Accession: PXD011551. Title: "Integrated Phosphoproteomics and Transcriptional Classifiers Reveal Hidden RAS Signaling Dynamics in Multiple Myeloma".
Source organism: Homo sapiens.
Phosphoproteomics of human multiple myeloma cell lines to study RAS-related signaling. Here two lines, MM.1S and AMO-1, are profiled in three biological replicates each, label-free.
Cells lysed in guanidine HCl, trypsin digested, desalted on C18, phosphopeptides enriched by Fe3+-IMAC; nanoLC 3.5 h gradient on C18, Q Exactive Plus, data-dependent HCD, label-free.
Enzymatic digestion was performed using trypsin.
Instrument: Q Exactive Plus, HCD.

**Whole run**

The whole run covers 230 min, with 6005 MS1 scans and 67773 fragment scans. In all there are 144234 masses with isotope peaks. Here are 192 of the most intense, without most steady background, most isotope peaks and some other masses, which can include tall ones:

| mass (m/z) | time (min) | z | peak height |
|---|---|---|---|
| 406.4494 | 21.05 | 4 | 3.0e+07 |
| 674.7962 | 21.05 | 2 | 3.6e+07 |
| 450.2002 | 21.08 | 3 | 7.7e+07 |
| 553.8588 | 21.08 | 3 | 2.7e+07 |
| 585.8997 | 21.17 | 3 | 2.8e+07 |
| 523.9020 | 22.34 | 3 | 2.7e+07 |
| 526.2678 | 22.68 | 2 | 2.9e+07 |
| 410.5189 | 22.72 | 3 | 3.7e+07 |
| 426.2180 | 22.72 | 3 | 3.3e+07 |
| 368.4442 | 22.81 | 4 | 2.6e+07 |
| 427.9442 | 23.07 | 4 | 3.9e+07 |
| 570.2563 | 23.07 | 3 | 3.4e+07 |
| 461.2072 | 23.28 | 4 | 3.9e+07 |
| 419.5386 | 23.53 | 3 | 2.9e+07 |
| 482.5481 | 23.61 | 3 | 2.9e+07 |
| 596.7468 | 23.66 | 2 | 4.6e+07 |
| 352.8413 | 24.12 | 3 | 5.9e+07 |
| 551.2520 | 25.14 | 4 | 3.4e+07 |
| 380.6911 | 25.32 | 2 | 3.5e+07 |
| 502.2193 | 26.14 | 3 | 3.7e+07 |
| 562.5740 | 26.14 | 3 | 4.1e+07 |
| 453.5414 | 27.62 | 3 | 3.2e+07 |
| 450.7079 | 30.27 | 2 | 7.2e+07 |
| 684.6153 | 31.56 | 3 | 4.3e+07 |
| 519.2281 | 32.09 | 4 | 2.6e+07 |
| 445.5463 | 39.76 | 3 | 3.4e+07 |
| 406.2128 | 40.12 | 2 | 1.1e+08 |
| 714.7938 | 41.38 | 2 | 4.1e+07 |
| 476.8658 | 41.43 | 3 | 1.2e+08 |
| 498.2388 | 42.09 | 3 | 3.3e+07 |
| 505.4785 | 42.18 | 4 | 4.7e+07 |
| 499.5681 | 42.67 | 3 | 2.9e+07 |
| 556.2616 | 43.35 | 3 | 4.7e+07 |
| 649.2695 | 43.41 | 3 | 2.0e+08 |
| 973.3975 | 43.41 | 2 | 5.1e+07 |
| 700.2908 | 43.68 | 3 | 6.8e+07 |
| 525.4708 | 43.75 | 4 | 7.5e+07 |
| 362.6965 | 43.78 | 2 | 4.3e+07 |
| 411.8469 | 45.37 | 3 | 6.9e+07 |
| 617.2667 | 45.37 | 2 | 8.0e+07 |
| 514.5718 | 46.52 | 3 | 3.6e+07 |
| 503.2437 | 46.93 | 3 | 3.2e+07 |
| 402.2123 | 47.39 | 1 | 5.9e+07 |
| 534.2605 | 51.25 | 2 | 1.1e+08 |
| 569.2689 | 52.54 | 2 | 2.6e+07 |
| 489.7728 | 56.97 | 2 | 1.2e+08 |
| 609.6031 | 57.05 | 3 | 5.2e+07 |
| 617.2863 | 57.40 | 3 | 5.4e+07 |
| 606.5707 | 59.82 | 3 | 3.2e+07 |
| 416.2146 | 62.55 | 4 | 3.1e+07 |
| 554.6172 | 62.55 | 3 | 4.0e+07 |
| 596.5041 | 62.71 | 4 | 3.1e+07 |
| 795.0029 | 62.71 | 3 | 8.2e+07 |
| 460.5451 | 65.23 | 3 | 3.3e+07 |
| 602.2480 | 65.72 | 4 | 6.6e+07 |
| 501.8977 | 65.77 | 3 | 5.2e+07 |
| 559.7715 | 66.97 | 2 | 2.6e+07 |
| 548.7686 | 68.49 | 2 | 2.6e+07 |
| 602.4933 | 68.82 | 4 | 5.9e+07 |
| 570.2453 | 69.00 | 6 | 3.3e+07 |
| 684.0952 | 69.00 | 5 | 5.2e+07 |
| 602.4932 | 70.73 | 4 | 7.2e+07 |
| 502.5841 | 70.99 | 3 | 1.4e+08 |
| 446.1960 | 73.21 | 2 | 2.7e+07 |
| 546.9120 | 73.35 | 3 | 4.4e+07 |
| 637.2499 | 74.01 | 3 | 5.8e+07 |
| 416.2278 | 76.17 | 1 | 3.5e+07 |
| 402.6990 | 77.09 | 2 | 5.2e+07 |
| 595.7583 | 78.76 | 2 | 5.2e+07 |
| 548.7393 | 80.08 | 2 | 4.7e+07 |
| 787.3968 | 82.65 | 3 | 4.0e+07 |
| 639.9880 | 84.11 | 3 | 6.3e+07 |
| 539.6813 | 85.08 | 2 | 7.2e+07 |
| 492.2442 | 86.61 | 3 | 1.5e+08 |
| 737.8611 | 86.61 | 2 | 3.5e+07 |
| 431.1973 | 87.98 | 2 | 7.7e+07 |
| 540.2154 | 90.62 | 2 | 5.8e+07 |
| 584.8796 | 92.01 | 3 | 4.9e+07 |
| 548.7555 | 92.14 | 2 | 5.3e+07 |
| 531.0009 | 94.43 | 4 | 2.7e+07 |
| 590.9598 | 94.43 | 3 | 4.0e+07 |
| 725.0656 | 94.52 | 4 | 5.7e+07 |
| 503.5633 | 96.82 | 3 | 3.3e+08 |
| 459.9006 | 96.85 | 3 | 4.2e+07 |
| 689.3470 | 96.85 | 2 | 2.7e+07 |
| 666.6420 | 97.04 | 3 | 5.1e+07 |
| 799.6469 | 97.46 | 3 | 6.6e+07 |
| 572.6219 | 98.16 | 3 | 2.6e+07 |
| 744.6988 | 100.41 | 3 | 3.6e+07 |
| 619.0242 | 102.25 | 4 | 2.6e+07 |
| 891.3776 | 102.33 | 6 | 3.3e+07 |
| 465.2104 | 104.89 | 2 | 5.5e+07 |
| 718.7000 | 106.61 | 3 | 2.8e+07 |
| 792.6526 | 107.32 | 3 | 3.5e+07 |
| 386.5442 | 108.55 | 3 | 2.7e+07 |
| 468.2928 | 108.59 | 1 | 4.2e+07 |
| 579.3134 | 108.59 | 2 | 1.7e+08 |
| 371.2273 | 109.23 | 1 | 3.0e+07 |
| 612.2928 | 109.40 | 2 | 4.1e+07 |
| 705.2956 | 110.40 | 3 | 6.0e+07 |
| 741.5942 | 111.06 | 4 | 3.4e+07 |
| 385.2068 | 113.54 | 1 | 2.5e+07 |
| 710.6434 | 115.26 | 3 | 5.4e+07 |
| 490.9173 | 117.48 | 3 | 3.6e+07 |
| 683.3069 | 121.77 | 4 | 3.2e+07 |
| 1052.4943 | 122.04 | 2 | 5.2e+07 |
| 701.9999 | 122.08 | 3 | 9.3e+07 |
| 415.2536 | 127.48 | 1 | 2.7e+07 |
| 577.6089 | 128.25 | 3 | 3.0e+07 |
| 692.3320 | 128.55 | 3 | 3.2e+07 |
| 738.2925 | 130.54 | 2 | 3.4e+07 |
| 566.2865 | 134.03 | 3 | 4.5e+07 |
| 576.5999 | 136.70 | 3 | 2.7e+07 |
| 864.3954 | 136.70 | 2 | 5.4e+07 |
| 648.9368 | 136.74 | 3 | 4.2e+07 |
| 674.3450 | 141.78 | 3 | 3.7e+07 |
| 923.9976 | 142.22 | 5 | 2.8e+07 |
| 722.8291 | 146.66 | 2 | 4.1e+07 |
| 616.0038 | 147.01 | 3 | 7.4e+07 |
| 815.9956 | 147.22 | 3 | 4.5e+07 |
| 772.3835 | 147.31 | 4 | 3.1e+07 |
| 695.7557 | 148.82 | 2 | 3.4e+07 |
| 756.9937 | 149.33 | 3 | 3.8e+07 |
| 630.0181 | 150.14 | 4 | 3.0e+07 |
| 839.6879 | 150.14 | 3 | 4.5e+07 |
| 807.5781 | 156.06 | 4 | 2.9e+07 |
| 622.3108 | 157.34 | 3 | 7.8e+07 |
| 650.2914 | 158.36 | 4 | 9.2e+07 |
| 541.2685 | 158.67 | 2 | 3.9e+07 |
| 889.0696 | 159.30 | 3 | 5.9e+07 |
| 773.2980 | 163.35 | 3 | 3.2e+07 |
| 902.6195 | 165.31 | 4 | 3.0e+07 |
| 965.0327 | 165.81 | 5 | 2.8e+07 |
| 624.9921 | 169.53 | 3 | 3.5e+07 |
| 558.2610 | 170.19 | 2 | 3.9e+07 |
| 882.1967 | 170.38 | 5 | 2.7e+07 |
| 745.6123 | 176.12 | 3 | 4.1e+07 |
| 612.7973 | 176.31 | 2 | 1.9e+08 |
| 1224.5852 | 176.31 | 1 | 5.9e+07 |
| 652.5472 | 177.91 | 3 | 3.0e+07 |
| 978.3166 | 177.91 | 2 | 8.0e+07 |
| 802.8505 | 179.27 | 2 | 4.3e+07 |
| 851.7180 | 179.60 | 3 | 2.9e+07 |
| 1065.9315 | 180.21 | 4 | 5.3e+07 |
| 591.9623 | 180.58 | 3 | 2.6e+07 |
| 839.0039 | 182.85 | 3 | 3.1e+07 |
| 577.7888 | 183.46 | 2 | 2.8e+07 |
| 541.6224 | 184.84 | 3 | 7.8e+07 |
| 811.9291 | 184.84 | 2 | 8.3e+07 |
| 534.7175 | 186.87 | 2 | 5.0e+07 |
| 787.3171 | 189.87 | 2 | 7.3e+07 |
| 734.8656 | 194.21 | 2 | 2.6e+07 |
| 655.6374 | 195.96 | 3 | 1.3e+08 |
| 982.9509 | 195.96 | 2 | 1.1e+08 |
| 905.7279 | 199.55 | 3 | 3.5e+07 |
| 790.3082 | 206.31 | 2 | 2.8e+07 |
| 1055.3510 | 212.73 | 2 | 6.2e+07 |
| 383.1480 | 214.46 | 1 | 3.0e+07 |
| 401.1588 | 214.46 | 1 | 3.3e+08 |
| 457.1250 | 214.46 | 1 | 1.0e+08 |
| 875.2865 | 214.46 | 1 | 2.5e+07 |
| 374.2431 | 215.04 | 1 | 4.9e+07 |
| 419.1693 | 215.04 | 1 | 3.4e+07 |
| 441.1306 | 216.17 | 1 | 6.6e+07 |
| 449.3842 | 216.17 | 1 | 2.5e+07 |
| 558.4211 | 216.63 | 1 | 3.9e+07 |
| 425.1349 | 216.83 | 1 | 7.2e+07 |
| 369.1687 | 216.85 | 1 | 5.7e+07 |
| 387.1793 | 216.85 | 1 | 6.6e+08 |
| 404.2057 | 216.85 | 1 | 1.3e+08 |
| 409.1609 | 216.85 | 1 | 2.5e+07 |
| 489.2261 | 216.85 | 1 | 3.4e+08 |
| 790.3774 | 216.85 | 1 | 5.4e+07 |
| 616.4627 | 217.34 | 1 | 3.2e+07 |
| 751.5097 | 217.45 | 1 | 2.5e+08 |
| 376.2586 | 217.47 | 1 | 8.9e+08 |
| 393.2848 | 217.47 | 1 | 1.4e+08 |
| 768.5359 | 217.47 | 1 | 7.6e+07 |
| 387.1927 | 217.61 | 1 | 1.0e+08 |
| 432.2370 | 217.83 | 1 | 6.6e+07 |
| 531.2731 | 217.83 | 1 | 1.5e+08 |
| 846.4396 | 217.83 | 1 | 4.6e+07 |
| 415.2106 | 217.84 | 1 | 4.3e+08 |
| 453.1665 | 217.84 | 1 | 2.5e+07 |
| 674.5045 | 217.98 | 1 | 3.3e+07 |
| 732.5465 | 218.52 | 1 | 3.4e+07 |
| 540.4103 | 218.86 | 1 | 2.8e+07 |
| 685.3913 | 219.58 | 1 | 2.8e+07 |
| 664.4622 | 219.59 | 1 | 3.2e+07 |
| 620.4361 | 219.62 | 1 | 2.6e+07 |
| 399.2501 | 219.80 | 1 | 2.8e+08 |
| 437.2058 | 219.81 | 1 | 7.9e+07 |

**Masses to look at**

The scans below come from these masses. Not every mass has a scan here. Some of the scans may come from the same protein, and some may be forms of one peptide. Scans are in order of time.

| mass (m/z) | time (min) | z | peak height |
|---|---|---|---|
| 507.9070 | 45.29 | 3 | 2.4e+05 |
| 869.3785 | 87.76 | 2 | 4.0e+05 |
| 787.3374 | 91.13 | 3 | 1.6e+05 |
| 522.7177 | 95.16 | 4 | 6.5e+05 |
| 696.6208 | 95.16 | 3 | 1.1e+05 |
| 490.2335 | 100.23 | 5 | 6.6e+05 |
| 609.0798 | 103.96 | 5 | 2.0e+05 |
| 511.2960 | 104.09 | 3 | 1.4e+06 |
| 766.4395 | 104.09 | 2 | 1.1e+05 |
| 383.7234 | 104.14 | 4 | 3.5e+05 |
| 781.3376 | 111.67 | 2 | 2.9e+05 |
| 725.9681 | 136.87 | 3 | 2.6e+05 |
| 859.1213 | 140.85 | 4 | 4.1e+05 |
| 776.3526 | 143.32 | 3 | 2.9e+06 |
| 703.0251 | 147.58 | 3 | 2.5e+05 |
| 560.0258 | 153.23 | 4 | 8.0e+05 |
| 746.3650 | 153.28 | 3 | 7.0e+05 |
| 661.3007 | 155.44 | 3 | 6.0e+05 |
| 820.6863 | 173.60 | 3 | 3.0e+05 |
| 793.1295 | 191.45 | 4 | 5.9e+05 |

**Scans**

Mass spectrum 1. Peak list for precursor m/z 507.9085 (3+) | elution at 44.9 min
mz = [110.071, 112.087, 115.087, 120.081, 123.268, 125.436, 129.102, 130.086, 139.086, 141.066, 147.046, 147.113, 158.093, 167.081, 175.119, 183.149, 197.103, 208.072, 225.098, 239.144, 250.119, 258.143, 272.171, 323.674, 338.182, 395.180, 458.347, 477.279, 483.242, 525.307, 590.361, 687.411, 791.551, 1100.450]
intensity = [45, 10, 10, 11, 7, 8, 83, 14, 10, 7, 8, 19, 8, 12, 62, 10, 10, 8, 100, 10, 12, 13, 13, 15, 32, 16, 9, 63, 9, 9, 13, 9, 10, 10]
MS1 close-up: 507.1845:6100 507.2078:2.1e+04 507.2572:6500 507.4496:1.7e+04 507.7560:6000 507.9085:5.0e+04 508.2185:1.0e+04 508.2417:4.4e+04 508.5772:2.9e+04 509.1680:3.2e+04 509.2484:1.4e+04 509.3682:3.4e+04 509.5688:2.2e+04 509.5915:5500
Fragment assignments: y1 175.119; y4 477.279; y4²⁺ 239.144; y5 590.361; y6 687.411; b2 225.098; b3 338.182; y1-NH3 158.093; a2 197.103; imm H 110.071; imm R-NH3 112.087
Proposed peptide: SHISDQS[+79.9663]PLSSKR
Assignment confidence: 0.85
Not ruled out: SHIS[+79.9663]DQSPLSSKR, probability 0.15
From: Lamina-associated polypeptide 2, isoform alpha (TMPO, P42166)

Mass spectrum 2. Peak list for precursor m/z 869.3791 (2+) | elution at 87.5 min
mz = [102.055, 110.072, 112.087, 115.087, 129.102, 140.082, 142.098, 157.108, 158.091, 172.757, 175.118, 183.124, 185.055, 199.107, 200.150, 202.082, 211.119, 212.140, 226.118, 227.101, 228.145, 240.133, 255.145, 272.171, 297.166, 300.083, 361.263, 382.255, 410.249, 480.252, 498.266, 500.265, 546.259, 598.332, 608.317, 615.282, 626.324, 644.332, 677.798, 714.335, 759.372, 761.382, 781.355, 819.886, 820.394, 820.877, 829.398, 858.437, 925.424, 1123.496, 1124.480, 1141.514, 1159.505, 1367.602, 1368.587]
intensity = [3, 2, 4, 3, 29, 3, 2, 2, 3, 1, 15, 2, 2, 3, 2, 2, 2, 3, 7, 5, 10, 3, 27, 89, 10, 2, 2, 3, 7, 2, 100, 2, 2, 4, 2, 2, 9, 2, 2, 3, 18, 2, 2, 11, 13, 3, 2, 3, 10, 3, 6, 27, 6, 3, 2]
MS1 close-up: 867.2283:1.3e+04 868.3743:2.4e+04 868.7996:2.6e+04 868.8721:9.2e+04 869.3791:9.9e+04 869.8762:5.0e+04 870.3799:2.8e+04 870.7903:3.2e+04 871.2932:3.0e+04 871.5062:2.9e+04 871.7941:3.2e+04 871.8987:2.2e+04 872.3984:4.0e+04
Fragment assignments: y1 175.118; y2 272.171; y4 498.266; y6 714.335; b2 228.145; y1-H2O 157.108; y1-NH3 158.091; y2-NH3 255.145; y4-H2O 480.252; b2-NH3 211.119; b3-H3PO4 297.166; b4-H3PO4 410.249; b6-H3PO4 626.324; b11-H3PO4 1141.514; b13-H3PO4 1367.602; a2 200.150; precursor-H3PO4²⁺ 819.886; EP-CO internal 199.107; EP internal 227.101; imm E 102.055; imm R-NH3 112.087; precursor-H3PO4²⁺ 13C 820.394
Proposed peptide: RAS[+79.9663]ISEPSDTDPEPR as its M+1 isotope
Assignment confidence: 0.60
Not ruled out: RASISEPS[+79.9663]DTDPEPR as its M+1 isotope, probability 0.35
From: Serine/threonine-protein kinase 11-interacting protein (STK11IP, Q8N1F8)

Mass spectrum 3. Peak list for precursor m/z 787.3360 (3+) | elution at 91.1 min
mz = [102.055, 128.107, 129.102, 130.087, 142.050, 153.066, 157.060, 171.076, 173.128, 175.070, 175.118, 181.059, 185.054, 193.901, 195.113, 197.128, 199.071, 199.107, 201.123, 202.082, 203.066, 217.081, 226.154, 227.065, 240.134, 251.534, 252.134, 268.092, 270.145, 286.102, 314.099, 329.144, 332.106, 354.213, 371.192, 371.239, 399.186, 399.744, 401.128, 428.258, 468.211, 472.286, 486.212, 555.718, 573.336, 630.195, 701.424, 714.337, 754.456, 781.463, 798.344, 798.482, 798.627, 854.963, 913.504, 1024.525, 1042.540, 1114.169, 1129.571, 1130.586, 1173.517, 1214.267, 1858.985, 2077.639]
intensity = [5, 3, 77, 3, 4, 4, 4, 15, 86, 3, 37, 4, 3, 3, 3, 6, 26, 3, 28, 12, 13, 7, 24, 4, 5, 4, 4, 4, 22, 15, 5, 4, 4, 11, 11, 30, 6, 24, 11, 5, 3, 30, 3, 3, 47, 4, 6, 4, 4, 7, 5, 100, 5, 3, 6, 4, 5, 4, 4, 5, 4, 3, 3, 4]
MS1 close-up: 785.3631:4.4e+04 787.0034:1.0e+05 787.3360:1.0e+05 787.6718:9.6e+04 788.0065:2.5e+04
Fragment assignments: y1 175.118; y3 371.239; y4 472.286; y5 573.336; y6 701.424; y7 798.482; y7²⁺ 399.744; y8 913.504; y9 1042.540; y10 1129.571; b2 201.123; y3-NH3 354.213; y7-NH3 781.463; y9-H2O 1024.525; y13-NH3²⁺ 714.337; b3-H3PO4 270.145; b4-H3PO4 399.186; b5-H3PO4 486.212; a2 173.128; SD-CO internal 175.070; SD-H2O internal 185.054; PV internal 197.128; ES-H2O internal 199.071; TP internal 199.107; SN internal 202.082; SD internal 203.066; ES internal 217.081; PK internal 226.154; ESD-H2O internal 314.099; ESD internal 332.106; imm E 102.055
Proposed peptide: SLS[+79.9663]ESDTDSNNSEDPKTTPVR as its M+1 isotope
Assignment confidence: 0.45
Not ruled out: SLSES[+79.9663]DTDSNNSEDPKTTPVR as its M+1 isotope, probability 0.20; SLSESDTDS[+79.9663]NNSEDPKTTPVR as its M+1 isotope, probability 0.15; SLSESDT[+79.9663]DSNNSEDPKTTPVR as its M+1 isotope, probability 0.10
From: Synphilin-1 (SNCAIP, Q9Y6H5)

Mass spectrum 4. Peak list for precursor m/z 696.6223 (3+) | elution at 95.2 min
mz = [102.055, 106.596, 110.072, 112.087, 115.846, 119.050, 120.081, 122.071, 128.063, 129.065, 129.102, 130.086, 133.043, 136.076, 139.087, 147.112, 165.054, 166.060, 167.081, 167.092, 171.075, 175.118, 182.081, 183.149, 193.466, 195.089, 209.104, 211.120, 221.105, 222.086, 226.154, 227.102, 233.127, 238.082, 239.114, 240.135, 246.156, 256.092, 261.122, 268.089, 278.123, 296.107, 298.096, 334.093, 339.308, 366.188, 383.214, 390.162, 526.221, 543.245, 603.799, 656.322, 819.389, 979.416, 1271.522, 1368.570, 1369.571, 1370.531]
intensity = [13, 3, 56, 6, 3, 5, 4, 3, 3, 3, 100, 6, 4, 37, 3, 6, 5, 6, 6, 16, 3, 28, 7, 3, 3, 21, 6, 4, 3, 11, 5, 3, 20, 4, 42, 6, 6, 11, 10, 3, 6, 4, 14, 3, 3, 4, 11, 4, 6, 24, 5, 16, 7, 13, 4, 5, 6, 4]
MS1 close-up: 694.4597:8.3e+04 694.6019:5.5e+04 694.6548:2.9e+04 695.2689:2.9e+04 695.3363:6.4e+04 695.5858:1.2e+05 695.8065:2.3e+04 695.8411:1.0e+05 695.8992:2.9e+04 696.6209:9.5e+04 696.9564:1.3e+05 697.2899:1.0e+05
Fragment assignments: y1 175.118; y2 246.156; y3 383.214; y4 543.245; y5 656.322; y6 819.389; y7 979.416; y9 1271.522; y10 1368.570; b2 239.114; y3-NH3 366.188; y4-NH3 526.221; b2-H2O 221.105; a2 211.120; HA internal 209.104; KP internal 226.154; PY-CO internal 233.127; PY internal 261.122; C[+57.0215]H internal 298.096; PYE internal 390.162; imm E 102.055; imm H 110.072; imm R-NH3 112.087; imm C(cam) 133.043; imm Y 136.076; y10 13C 1369.571
Proposed peptide: THS[+79.9663]GEKPYEC[+57.0215]YIC[+57.0215]HAR
Assignment confidence: 0.98
From: Transcriptional repressor CTCF (CTCF, P49711)

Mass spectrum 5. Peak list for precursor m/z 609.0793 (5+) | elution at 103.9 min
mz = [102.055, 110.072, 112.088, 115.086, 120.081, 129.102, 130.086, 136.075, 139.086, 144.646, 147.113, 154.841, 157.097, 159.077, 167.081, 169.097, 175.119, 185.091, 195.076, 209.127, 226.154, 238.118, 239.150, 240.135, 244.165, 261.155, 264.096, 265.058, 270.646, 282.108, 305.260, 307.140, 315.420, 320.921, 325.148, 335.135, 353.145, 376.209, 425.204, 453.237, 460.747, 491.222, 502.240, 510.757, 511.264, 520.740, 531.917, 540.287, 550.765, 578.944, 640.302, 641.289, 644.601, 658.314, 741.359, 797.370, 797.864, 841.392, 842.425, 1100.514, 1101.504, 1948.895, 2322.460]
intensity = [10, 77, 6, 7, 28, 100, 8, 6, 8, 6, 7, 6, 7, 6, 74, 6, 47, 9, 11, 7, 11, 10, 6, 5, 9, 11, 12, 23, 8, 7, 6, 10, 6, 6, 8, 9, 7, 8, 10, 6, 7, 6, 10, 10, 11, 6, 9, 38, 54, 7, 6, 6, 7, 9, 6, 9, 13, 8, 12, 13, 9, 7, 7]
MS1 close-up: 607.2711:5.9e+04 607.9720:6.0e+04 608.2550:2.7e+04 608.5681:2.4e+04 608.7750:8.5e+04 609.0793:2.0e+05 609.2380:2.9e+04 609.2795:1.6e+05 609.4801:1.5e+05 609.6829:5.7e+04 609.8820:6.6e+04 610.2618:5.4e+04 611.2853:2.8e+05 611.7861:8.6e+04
Fragment assignments: y1 175.119; y4 540.287; y4²⁺ 270.646; y6³⁺ 238.118; y7²⁺ 425.204; y9²⁺ 502.240; y10 1100.514; y10²⁺ 550.765; y14²⁺ 797.370; y14³⁺ 531.917; b6 658.314; b8 842.425; b2-H2O 239.150; b2-NH3 240.135; b2-H2O²⁺ 120.081; b6-H2O 640.302; b6-NH3 641.289; PS-CO internal 157.097; SA internal 159.077; PS-H2O internal 167.081; AP internal 169.097; PS internal 185.091; PS[+79.9663] internal 265.058; imm E 102.055; imm H 110.072; imm R-NH3 112.088
Proposed peptide: KQGEQSLAPS[+79.9663]PSASPVC[+57.0215]HPPGHGDHLDR
Assignment confidence: 0.45
Not ruled out: KQGEQSLAPSPSAS[+79.9663]PVC[+57.0215]HPPGHGDHLDR, probability 0.40; KQGEQSLAPSPS[+79.9663]ASPVC[+57.0215]HPPGHGDHLDR, probability 0.05
From: Serine/threonine-protein kinase 11-interacting protein (STK11IP, Q8N1F8)

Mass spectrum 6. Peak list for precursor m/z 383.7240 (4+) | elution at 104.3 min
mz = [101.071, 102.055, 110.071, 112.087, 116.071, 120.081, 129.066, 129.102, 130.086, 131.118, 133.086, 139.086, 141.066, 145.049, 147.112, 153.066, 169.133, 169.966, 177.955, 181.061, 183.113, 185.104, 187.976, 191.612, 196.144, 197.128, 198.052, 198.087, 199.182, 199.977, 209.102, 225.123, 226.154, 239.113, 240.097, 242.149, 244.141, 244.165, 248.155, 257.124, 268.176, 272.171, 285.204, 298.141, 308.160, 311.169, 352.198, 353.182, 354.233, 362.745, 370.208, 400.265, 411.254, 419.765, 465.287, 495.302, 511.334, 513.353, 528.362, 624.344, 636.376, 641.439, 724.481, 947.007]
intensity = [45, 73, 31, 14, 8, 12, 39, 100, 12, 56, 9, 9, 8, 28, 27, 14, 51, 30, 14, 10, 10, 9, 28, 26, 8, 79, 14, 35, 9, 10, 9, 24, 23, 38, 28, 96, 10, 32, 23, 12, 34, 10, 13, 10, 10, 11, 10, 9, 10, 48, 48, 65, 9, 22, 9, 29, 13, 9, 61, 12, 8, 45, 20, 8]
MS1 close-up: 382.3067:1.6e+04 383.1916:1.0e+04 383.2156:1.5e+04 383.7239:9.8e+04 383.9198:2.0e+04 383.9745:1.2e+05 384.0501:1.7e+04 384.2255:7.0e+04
Fragment assignments: y1 147.112; y2 244.165; y3 400.265; y4 528.362; y5 641.439; b2 242.149; b3 370.208; y1-H2O 129.102; y1-NH3 130.086; y2-H2O 226.154; y4-NH3 511.334; y6-H3PO4 724.481; y6-H3PO4²⁺ 362.745; y7-H3PO4²⁺ 419.765; b2-NH3 225.123; b3-H2O 352.198; b3-NH3 353.182; b4-H2O 465.287; imm Q 101.071; imm R-NH3 112.087
Proposed peptide: IQQLLNT[+79.9663]LKRPK
Assignment confidence: 0.99
From: Disco-interacting protein 2 homolog A (DIP2A, Q14689) (or a close relative)

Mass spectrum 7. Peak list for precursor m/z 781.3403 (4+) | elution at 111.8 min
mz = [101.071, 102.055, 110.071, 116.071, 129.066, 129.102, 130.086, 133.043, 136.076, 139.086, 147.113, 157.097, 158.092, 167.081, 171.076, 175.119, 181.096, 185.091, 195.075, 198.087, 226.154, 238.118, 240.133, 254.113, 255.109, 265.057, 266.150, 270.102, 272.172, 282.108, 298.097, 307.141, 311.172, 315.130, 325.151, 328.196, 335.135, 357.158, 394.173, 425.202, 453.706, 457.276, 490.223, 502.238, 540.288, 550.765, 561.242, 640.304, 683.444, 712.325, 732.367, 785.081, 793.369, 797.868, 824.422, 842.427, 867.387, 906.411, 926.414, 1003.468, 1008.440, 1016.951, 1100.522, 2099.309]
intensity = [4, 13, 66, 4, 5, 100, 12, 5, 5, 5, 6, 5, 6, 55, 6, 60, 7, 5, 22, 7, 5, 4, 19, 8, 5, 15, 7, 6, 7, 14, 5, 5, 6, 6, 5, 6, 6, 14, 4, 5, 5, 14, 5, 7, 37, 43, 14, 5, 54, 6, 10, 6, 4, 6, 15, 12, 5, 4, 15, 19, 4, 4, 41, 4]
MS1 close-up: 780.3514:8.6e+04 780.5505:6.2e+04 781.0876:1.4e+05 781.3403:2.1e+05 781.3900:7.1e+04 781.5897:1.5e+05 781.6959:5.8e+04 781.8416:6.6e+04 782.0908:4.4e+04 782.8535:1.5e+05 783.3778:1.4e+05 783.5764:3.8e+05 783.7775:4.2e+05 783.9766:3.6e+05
Fragment assignments: y1 175.119; y4 540.288; y6³⁺ 238.118; y7²⁺ 425.202; y8 906.411; y9 1003.468; y9²⁺ 502.238; y10 1100.522; y10²⁺ 550.765; y1-NH3 158.092; b2-NH3 240.133; b6-H2O 640.304; b8-H2O 824.422; PS-CO internal 157.097; PS-H2O internal 167.081; PS internal 185.091; PS[+79.9663] internal 265.057; C[+57.0215]H-CO internal 270.102; C[+57.0215]H internal 298.097; QGE internal 315.130; PVC[+57.0215] internal 357.158; PPGHGD internal 561.242; imm Q 101.071; imm E 102.055; imm H 110.071; imm C(cam) 133.043
Proposed peptide: KQGEQSLAPS[+79.9663]PSAS[+79.9663]PVC[+57.0215]HPPGHGDHLDR as its M+1 isotope
Assignment confidence: 0.65
Not ruled out: KQGEQSLAPSPS[+79.9663]AS[+79.9663]PVC[+57.0215]HPPGHGDHLDR as its M+1 isotope, probability 0.10; KQGEQS[+79.9663]LAPSPSAS[+79.9663]PVC[+57.0215]HPPGHGDHLDR as its M+1 isotope, probability 0.05
From: Serine/threonine-protein kinase 11-interacting protein (STK11IP, Q8N1F8)

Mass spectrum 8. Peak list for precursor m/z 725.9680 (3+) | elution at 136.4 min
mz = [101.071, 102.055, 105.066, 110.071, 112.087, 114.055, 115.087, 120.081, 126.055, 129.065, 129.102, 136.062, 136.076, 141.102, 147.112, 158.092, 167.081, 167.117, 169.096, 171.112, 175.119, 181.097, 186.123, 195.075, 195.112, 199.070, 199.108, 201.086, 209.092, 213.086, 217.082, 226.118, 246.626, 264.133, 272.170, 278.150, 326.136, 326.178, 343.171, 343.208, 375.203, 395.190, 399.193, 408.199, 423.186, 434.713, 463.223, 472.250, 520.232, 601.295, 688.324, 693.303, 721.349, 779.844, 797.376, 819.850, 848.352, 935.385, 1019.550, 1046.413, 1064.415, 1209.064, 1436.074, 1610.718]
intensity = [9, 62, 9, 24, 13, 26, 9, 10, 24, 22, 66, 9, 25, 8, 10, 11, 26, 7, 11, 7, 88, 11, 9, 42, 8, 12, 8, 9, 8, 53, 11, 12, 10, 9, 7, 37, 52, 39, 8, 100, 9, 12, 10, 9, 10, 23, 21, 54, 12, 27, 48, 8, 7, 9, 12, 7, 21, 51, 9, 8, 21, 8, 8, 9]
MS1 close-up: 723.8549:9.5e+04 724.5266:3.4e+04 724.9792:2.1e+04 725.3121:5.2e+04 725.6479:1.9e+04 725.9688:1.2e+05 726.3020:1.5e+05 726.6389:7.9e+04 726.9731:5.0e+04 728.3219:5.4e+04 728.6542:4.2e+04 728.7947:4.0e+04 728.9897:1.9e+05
Fragment assignments: y1 175.119; y3 343.208; y4 472.250; y5 601.295; y6 688.324; y7 848.352; y8 935.385; y15²⁺ 779.844; b1 114.055; y1-NH3 158.092; y3-NH3 326.178; y9-H2O 1046.413; y16-NH3²⁺ 819.850; b3-H3PO4 326.136; b4-H3PO4 423.186; precursor-H3PO4³⁺ 693.303; AG-CO internal 101.071; AG internal 129.065; PA-CO internal 141.102; PP-CO internal 167.117; PA internal 169.096; PT-CO internal 171.112; PT-H2O internal 181.097; PP internal 195.112; ES-H2O internal 199.070; PT internal 199.108; AE internal 201.086; ES internal 217.082; imm E 102.055; imm R-NH3 112.087
Proposed peptide: [+42.0106]-AET[+79.9663]PPPPTAGAESC[+57.0215]SEEPAR
Assignment confidence: 0.98
From: Isoform 2 of Protein RUFY3 (RUFY3, Q7L099-2)

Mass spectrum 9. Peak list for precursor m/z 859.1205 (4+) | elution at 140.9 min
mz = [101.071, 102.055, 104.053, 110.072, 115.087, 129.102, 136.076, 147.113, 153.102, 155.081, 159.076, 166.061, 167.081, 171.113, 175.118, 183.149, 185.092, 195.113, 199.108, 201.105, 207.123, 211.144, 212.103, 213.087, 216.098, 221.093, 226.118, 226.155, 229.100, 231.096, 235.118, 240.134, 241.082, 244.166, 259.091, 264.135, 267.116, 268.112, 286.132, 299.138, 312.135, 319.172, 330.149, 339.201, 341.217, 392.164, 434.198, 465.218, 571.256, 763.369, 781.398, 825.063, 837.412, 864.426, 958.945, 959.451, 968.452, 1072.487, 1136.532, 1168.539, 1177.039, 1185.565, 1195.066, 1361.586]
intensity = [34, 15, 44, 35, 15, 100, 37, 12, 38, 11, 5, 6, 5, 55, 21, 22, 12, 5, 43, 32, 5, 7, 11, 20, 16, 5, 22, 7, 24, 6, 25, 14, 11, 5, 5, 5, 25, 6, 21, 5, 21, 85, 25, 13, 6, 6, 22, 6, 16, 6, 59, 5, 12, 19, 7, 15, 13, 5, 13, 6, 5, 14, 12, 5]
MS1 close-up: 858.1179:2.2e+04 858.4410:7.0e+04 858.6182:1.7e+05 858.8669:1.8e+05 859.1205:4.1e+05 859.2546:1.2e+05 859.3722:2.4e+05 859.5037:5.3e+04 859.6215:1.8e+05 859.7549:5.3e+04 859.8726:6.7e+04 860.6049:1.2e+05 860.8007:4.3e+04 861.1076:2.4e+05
Fragment assignments: y1 175.118; y3 319.172; y4 434.198; y5 571.256; y5²⁺ 286.132; y7 781.398; b2 199.108; b3 330.149; y8-H3PO4 864.426; y11-H3PO4 1136.532; b3-H2O 312.135; a2 171.113; PL-CO internal 183.149; PM-CO internal 201.105; PH-CO internal 207.123; PL internal 211.144; SQ internal 216.098; YG internal 221.093; PM internal 229.100; PH internal 235.118; PLQ internal 339.201; PMY internal 392.164; imm Q 101.071; imm M 104.053; imm H 110.072; imm Y 136.076
Proposed peptide: TPMYGSQT[+79.9663]PLQDGSRTPHYGSQT[+79.9663]PLHDGSR as its M+2 isotope
Assignment confidence: 0.40
Not ruled out: TPMYGSQTPLQDGSRT[+79.9663]PHYGSQT[+79.9663]PLHDGSR as its M+2 isotope, probability 0.15; TPMYGS[+79.9663]QTPLQDGSRTPHYGSQT[+79.9663]PLHDGSR as its M+2 isotope, probability 0.15; TPMYGSQTPLQDGS[+79.9663]RTPHYGSQT[+79.9663]PLHDGSR as its M+2 isotope, probability 0.05
From: Transcription elongation factor SPT5 (SUPT5H, O00267), if the peptide is right

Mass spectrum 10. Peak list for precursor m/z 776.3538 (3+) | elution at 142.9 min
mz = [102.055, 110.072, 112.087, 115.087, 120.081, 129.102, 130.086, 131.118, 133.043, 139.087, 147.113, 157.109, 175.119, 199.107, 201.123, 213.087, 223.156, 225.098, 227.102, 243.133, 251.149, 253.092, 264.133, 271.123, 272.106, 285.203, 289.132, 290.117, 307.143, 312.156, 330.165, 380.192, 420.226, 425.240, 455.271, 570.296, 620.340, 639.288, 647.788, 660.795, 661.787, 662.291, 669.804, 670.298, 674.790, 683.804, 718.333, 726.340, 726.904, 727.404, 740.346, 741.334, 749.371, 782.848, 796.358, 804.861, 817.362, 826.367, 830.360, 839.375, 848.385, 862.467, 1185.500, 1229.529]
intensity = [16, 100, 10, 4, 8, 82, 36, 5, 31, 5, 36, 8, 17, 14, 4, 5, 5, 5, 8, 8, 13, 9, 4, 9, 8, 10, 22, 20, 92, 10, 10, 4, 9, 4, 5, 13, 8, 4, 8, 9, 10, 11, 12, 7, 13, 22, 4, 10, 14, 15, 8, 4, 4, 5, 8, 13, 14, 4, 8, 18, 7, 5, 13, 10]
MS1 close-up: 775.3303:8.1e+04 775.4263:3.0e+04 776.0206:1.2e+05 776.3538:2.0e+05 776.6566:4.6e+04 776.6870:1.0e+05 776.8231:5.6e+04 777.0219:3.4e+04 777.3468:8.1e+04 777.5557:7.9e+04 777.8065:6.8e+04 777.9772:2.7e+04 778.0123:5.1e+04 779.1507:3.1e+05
Fragment assignments: y1 147.113; y2 307.143; y3 420.226; y5 620.340; y7 862.467; b2 285.203; y1-H2O 129.102; y1-NH3 130.086; y2-H2O 289.132; y2-NH3 290.117; b4-H3PO4 455.271; b5-H3PO4 570.296; b11-H3PO4 1229.529; b12-H3PO4²⁺ 683.804; b13-H3PO4²⁺ 740.346; b14-H3PO4²⁺ 804.861; b15-H3PO4²⁺ 848.385; SL internal 201.123; HL-CO internal 223.156; DH-CO internal 225.098; LE internal 243.133; HL internal 251.149; DH internal 253.092; LES-H2O internal 312.156; LES internal 330.165; HLE internal 380.192; imm E 102.055; imm H 110.072; imm R-NH3 112.087; imm C(cam) 133.043
Proposed peptide: RKTS[+79.9663]DANETEDHLESLIC[+57.0215]K as its M+1 isotope
Assignment confidence: 0.55
Not ruled out: RKT[+79.9663]SDANETEDHLESLIC[+57.0215]K as its M+1 isotope, probability 0.30; RKTSDANET[+79.9663]EDHLESLIC[+57.0215]K as its M+1 isotope, probability 0.10
From: Nuclear cap-binding protein subunit 1 (NCBP1, Q09161)

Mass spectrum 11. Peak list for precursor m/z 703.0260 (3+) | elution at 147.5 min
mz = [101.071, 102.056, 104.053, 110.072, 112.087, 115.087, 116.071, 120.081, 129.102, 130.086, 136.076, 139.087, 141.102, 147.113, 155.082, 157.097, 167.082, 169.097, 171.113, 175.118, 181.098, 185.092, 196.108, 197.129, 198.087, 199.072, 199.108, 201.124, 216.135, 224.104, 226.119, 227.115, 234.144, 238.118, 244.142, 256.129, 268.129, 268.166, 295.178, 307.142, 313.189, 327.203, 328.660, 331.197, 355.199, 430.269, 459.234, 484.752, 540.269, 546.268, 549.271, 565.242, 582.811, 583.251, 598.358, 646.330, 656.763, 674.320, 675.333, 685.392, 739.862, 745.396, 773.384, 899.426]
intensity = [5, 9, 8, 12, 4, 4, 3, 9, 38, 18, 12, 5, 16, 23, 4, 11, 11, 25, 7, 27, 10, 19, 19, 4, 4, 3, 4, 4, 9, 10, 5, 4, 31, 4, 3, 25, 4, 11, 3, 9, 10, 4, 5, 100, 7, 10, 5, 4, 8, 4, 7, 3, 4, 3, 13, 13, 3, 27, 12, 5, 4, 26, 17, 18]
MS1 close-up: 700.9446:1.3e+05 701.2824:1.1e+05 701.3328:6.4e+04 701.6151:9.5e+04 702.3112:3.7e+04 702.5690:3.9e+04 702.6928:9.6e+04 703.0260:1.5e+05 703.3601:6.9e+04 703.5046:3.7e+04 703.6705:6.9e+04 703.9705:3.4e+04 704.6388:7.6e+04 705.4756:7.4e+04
Fragment assignments: y1 147.113; y2 234.144; y3 331.197; y4 430.269; y6 598.358; y7 685.392; b2 244.142; b5 459.234; b6 546.268; b7 674.320; b8 773.384; y1-H2O 129.102; y1-NH3 130.086; y2-H2O 216.135; y3-H2O 313.189; y3-H2O²⁺ 157.097; b2-NH3 227.115; b7-H2O²⁺ 328.660; b10-H3PO4 899.426; b12-H3PO4²⁺ 549.271; a7 646.330; a8 745.396; PA-CO internal 141.102; SP-H2O internal 167.082; PA internal 169.097; AV internal 171.113; PT-H2O internal 181.098; SP internal 185.092; VP internal 197.129; PT internal 199.108; LS internal 201.124; SPA-H2O internal 238.118; SPA internal 256.129; PAV internal 268.166; SPAV internal 355.199; imm Q 101.071; imm R-NH3 112.087
Proposed peptide: SRGGTSQVGS[+79.9663]PTLLSPAVPSK as its M+1 isotope
Assignment confidence: 0.90
Not ruled out: SRGGTSQVGSPT[+79.9663]LLSPAVPSK as its M+1 isotope, probability 0.05
From: Structure-specific endonuclease subunit SLX4 (SLX4, Q8IY92)

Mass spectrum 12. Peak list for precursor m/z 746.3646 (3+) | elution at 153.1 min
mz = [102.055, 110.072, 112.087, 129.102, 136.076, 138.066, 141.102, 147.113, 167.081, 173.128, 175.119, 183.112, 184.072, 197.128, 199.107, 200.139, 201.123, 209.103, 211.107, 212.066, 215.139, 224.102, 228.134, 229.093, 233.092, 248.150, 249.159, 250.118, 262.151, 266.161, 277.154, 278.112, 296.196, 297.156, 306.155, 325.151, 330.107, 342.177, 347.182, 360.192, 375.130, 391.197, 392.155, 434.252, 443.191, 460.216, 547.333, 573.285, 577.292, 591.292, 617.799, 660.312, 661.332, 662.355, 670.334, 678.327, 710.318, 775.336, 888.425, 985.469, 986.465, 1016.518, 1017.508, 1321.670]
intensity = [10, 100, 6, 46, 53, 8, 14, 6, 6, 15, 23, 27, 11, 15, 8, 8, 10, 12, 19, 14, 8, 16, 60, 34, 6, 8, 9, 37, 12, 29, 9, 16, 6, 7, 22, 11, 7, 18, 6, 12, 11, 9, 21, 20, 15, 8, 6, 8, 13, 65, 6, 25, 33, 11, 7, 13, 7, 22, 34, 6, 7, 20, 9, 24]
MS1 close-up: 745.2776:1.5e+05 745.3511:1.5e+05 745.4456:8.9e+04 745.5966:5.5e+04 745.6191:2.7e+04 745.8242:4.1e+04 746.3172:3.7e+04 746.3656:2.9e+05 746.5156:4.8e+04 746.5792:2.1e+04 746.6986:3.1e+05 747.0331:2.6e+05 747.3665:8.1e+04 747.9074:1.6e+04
Fragment assignments: y1 175.119; y2 262.151; y5 591.292; b2 228.134; b3 342.177; y5-H2O 573.285; y6-H3PO4 660.312; y7-H3PO4 775.336; y8-H3PO4 888.425; y9-H3PO4 1016.518; y10-H3PO4²⁺ 577.292; y12-H3PO4 1321.670; y12-H3PO4²⁺ 661.332; b2-NH3 211.107; b3-NH3 325.151; a2 200.139; TV-CO internal 173.128; TV-H2O internal 183.112; VP internal 197.128; PT internal 199.107; TV internal 201.123; AH internal 209.103; LT internal 215.139; NN internal 229.093; YL-CO internal 249.159; NY-CO internal 250.118; HK internal 266.161; YL internal 277.154; NY internal 278.112; PAH internal 306.155; NYL internal 391.197; NNY internal 392.155; PAHK internal 434.252; PAHKL internal 547.333; imm H 110.072; imm R-NH3 112.087; imm Y 136.076
Proposed peptide: INNYLTVPAHKLDS[+79.9663]PTMSR
Assignment confidence: 0.99
From: Sodium/hydrogen exchanger 1 (SLC9A1, P19634)

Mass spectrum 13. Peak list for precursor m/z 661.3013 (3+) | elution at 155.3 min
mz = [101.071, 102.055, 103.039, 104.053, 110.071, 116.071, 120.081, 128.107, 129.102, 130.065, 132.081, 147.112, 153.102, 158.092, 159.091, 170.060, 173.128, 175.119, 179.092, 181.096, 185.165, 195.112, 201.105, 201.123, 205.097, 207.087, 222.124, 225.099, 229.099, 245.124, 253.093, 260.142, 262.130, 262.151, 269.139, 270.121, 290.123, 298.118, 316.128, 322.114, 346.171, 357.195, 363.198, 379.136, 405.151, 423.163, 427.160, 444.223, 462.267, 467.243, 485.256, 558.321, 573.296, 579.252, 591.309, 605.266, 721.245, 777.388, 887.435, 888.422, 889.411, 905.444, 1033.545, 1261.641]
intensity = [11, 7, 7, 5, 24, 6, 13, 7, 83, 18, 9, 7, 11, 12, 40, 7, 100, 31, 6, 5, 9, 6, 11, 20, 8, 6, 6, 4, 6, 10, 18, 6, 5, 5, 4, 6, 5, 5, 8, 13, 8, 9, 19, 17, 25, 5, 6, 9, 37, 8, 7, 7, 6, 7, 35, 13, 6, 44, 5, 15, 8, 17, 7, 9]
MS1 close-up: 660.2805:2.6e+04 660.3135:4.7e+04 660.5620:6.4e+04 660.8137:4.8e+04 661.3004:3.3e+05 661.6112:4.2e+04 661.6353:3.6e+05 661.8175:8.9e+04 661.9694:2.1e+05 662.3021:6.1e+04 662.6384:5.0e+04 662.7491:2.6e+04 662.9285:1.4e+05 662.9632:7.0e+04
Fragment assignments: y1 175.119; y2 262.151; y3 363.198; y4 462.267; y5 591.309; y6 777.388; y7 905.444; y8 1033.545; y10 1261.641; b2 201.123; y1-NH3 158.092; y2-NH3 245.124; y3-NH3 346.171; y5-H2O 573.296; y7-H2O 887.435; y7-NH3 888.422; y7-H2O²⁺ 444.223; a2 173.128; PM-CO internal 201.105; HD-CO internal 225.099; PM internal 229.099; HD internal 253.093; MK internal 260.142; WE-H2O internal 298.118; WE internal 316.128; PMK internal 357.195; PMKQ internal 485.256; imm Q 101.071; imm E 102.055; imm M 104.053; imm H 110.071; imm W 159.091
Proposed peptide: SLTS[+79.9663]HDPMKQWEVTSR
Assignment confidence: 0.60
Not ruled out: SLT[+79.9663]SHDPMKQWEVTSR, probability 0.35
From: Phosphatidylinositol 3,4,5-trisphosphate 5-phosphatase 1 (INPP5D, Q92835)

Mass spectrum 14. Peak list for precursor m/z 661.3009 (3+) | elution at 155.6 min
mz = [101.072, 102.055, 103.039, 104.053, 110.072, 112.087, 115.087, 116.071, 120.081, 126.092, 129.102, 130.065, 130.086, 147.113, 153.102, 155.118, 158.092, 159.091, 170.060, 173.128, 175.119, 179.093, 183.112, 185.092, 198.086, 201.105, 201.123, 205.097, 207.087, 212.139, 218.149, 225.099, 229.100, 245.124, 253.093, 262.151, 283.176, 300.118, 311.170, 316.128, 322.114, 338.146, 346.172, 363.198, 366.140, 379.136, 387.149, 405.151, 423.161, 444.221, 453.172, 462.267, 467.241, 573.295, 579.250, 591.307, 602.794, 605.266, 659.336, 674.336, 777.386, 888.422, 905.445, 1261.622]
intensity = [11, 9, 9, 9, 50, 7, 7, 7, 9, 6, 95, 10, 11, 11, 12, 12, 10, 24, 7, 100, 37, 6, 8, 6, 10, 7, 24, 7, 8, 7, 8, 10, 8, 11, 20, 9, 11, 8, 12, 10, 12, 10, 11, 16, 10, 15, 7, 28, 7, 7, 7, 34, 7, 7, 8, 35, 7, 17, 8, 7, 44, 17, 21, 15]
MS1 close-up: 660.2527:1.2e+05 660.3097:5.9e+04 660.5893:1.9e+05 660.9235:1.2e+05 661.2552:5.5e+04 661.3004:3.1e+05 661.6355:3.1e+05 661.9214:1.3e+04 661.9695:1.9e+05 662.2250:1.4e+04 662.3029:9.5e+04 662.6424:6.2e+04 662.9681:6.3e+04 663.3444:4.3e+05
Fragment assignments: y1 175.119; y2 262.151; y3 363.198; y4 462.267; y5 591.307; y6 777.386; y7 905.445; b2 201.123; y1-NH3 158.092; y2-NH3 245.124; y3-NH3 346.172; y5-H2O 573.295; y7-NH3 888.422; y7-H2O²⁺ 444.221; b2-H2O 183.112; a2 173.128; PM-CO internal 201.105; HD-CO internal 225.099; PM internal 229.100; HD internal 253.093; WE internal 316.128; imm Q 101.072; imm E 102.055; imm M 104.053; imm H 110.072; imm R-NH3 112.087; imm W 159.091
Proposed peptide: SLTS[+79.9663]HDPMKQWEVTSR
Assignment confidence: 0.60
Not ruled out: SLT[+79.9663]SHDPMKQWEVTSR, probability 0.35
From: Phosphatidylinositol 3,4,5-trisphosphate 5-phosphatase 1 (INPP5D, Q92835)

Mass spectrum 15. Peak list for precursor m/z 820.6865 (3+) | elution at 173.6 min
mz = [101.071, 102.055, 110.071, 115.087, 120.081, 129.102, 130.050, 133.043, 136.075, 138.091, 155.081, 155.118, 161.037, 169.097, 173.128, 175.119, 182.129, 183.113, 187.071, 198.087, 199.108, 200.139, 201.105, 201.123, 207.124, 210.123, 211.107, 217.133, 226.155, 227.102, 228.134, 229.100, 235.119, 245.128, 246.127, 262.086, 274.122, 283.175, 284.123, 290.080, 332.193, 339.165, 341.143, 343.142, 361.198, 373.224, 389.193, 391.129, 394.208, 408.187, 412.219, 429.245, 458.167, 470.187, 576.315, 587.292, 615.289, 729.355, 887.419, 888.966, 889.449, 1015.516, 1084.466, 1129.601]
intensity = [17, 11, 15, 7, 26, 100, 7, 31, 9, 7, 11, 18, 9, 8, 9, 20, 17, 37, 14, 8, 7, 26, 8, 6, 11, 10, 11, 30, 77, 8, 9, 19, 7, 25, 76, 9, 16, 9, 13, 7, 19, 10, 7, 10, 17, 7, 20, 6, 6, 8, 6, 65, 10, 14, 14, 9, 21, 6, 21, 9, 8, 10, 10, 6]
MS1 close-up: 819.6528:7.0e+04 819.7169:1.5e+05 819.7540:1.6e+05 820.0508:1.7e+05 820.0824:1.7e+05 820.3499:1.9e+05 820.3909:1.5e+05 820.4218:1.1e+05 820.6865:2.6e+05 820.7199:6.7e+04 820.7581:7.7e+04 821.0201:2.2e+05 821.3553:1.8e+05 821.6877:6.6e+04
Fragment assignments: y3 332.193; y4 429.245; y5 576.315; b2 274.122; y1-NH3 130.050; y2-NH3 187.071; y4-NH3 412.219; y20-H2O²⁺ 1084.466; b3-H3PO4 343.142; b4-H3PO4 458.167; a1 133.043; a2 246.127; PKG internal 283.175; EPG internal 284.123; PGEG internal 341.143; FPK internal 373.224; PGPH internal 389.193; PGEGE internal 470.187; PGPHPE internal 615.289; imm Q 101.071; imm E 102.055; imm H 110.071; imm F 120.081
Proposed peptide: C[+57.0215]LS[+79.9663]DPGPHPEPGEGEPFFPKGQ as its M+1 isotope
Assignment confidence: 0.90
From: Sodium/hydrogen exchanger 1 (SLC9A1, P19634)

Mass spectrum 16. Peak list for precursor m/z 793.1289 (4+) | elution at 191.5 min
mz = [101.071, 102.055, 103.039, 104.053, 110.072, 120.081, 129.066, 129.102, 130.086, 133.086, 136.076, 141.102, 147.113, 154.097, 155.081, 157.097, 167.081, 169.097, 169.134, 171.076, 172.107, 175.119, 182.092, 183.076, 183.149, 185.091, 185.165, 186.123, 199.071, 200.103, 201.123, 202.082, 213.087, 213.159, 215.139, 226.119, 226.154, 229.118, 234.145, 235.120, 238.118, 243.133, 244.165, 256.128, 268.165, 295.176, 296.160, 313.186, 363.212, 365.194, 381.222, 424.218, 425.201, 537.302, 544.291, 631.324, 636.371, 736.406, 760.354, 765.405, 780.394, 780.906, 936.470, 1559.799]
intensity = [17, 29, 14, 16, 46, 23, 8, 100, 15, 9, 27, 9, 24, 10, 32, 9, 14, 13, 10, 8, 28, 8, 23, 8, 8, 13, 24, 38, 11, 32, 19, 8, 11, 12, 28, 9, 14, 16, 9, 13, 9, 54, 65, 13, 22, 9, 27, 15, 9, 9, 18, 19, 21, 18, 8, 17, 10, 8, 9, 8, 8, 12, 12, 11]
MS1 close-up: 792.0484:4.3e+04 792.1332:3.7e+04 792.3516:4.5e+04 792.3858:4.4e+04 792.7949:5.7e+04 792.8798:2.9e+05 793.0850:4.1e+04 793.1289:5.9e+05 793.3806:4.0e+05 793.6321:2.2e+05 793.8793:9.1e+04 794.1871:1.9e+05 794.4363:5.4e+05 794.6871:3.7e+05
Fragment assignments: y1 147.113; y2 244.165; y3 381.222; y6 736.406; b2 200.103; b3 313.186; y1-H2O 129.102; y1-NH3 130.086; y2-H2O 226.154; y3-H2O 363.212; y8-H3PO4 936.470; b2-H2O 182.092; b2-NH3 183.076; b3-H2O 295.176; b3-NH3 296.160; b4-H2O 424.218; b4-NH3 425.201; b5-H2O 537.302; b6-H2O 636.371; b7-H2O 765.405; a1 101.071; a2 172.107; SGG internal 202.082; PSA-H2O internal 238.118; PSA internal 256.128; NIH internal 365.194; imm E 102.055; imm M 104.053; imm H 110.072
Proposed peptide: QAIELVESGGMGKIPSAVS[+79.9663]TVS[+79.9663]MQNIHPK as its M+1 isotope
Assignment confidence: 0.30
Not ruled out: QAIELVES[+79.9663]GGMGKIPSAVSTVS[+79.9663]MQNIHPK as its M+1 isotope, probability 0.15; QAIELVESGGMGKIPS[+79.9663]AVSTVS[+79.9663]MQNIHPK as its M+1 isotope, probability 0.15; QAIELVESGGMGKIPSAVST[+79.9663]VS[+79.9663]MQNIHPK as its M+1 isotope, probability 0.10
From: Sodium/hydrogen exchanger 1 (SLC9A1, P19634), if the peptide is right

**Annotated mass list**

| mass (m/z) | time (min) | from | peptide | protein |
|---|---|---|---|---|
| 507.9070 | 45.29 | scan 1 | SHISDQS[+79.9663]PLSSKR (site uncertain) | TMPO |
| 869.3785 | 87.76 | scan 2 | RAS[+79.9663]ISEPSDTDPEPR as its M+1 isotope (site uncertain) | STK11IP |
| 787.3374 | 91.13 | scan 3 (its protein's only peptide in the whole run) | SLS[+79.9663]ESDTDSNNSEDPKTTPVR as its M+1 isotope (site uncertain) | SNCAIP (rests on one peptide) |
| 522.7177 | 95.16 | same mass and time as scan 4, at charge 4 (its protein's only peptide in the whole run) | THS[+79.9663]GEKPYEC[+57.0215]YIC[+57.0215]HAR | CTCF (rests on one peptide) |
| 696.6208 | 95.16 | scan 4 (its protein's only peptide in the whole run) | THS[+79.9663]GEKPYEC[+57.0215]YIC[+57.0215]HAR | CTCF (rests on one peptide) |
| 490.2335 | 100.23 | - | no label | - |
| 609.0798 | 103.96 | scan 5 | KQGEQSLAPS[+79.9663]PSASPVC[+57.0215]HPPGHGDHLDR (site uncertain) | STK11IP |
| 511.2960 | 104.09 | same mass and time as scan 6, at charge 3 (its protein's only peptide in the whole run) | IQQLLNT[+79.9663]LKRPK | DIP2A (or a close relative) (rests on one peptide) |
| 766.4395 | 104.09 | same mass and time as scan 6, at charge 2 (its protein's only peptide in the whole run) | IQQLLNT[+79.9663]LKRPK | DIP2A (or a close relative) (rests on one peptide) |
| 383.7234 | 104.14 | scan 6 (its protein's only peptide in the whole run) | IQQLLNT[+79.9663]LKRPK | DIP2A (or a close relative) (rests on one peptide) |
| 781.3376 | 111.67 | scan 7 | KQGEQSLAPS[+79.9663]PSAS[+79.9663]PVC[+57.0215]HPPGHGDHLDR as its M+1 isotope (site uncertain) | STK11IP |
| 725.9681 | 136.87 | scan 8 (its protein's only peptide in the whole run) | [+42.0106]-AET[+79.9663]PPPPTAGAESC[+57.0215]SEEPAR | RUFY3 (rests on one peptide) |
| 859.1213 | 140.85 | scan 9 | TPMYGSQT[+79.9663]PLQDGSRTPHYGSQT[+79.9663]PLHDGSR as its M+2 isotope (only a guess) | SUPT5H, if the peptide is right |
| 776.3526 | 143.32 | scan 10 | RKTS[+79.9663]DANETEDHLESLIC[+57.0215]K as its M+1 isotope (site uncertain) | NCBP1 |
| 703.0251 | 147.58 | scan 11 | SRGGTSQVGS[+79.9663]PTLLSPAVPSK as its M+1 isotope (site uncertain) | SLX4 |
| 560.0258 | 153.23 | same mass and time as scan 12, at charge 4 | INNYLTVPAHKLDS[+79.9663]PTMSR | SLC9A1 |
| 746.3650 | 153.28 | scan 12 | INNYLTVPAHKLDS[+79.9663]PTMSR | SLC9A1 |
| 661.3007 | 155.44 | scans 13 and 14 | SLTS[+79.9663]HDPMKQWEVTSR (site uncertain) | INPP5D |
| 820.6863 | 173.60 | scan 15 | C[+57.0215]LS[+79.9663]DPGPHPEPGEGEPFFPKGQ as its M+1 isotope | SLC9A1 |
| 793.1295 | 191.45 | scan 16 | QAIELVESGGMGKIPSAVS[+79.9663]TVS[+79.9663]MQNIHPK as its M+1 isotope (only a guess) | SLC9A1, if the peptide is right |

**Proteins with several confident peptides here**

- Scans 2, 5 and 7: 2 peptides of Serine/threonine-protein kinase 11-interacting protein (STK11IP, Q8N1F8). These scans cover residues 385-399 and 730-757 of its 1088 residues.
- Scans 12 and 15: 2 peptides of Sodium/hydrogen exchanger 1 (SLC9A1, P19634). These scans cover residues 680-698 and 794-815 of its 815 residues. Scan 16 may belong here too.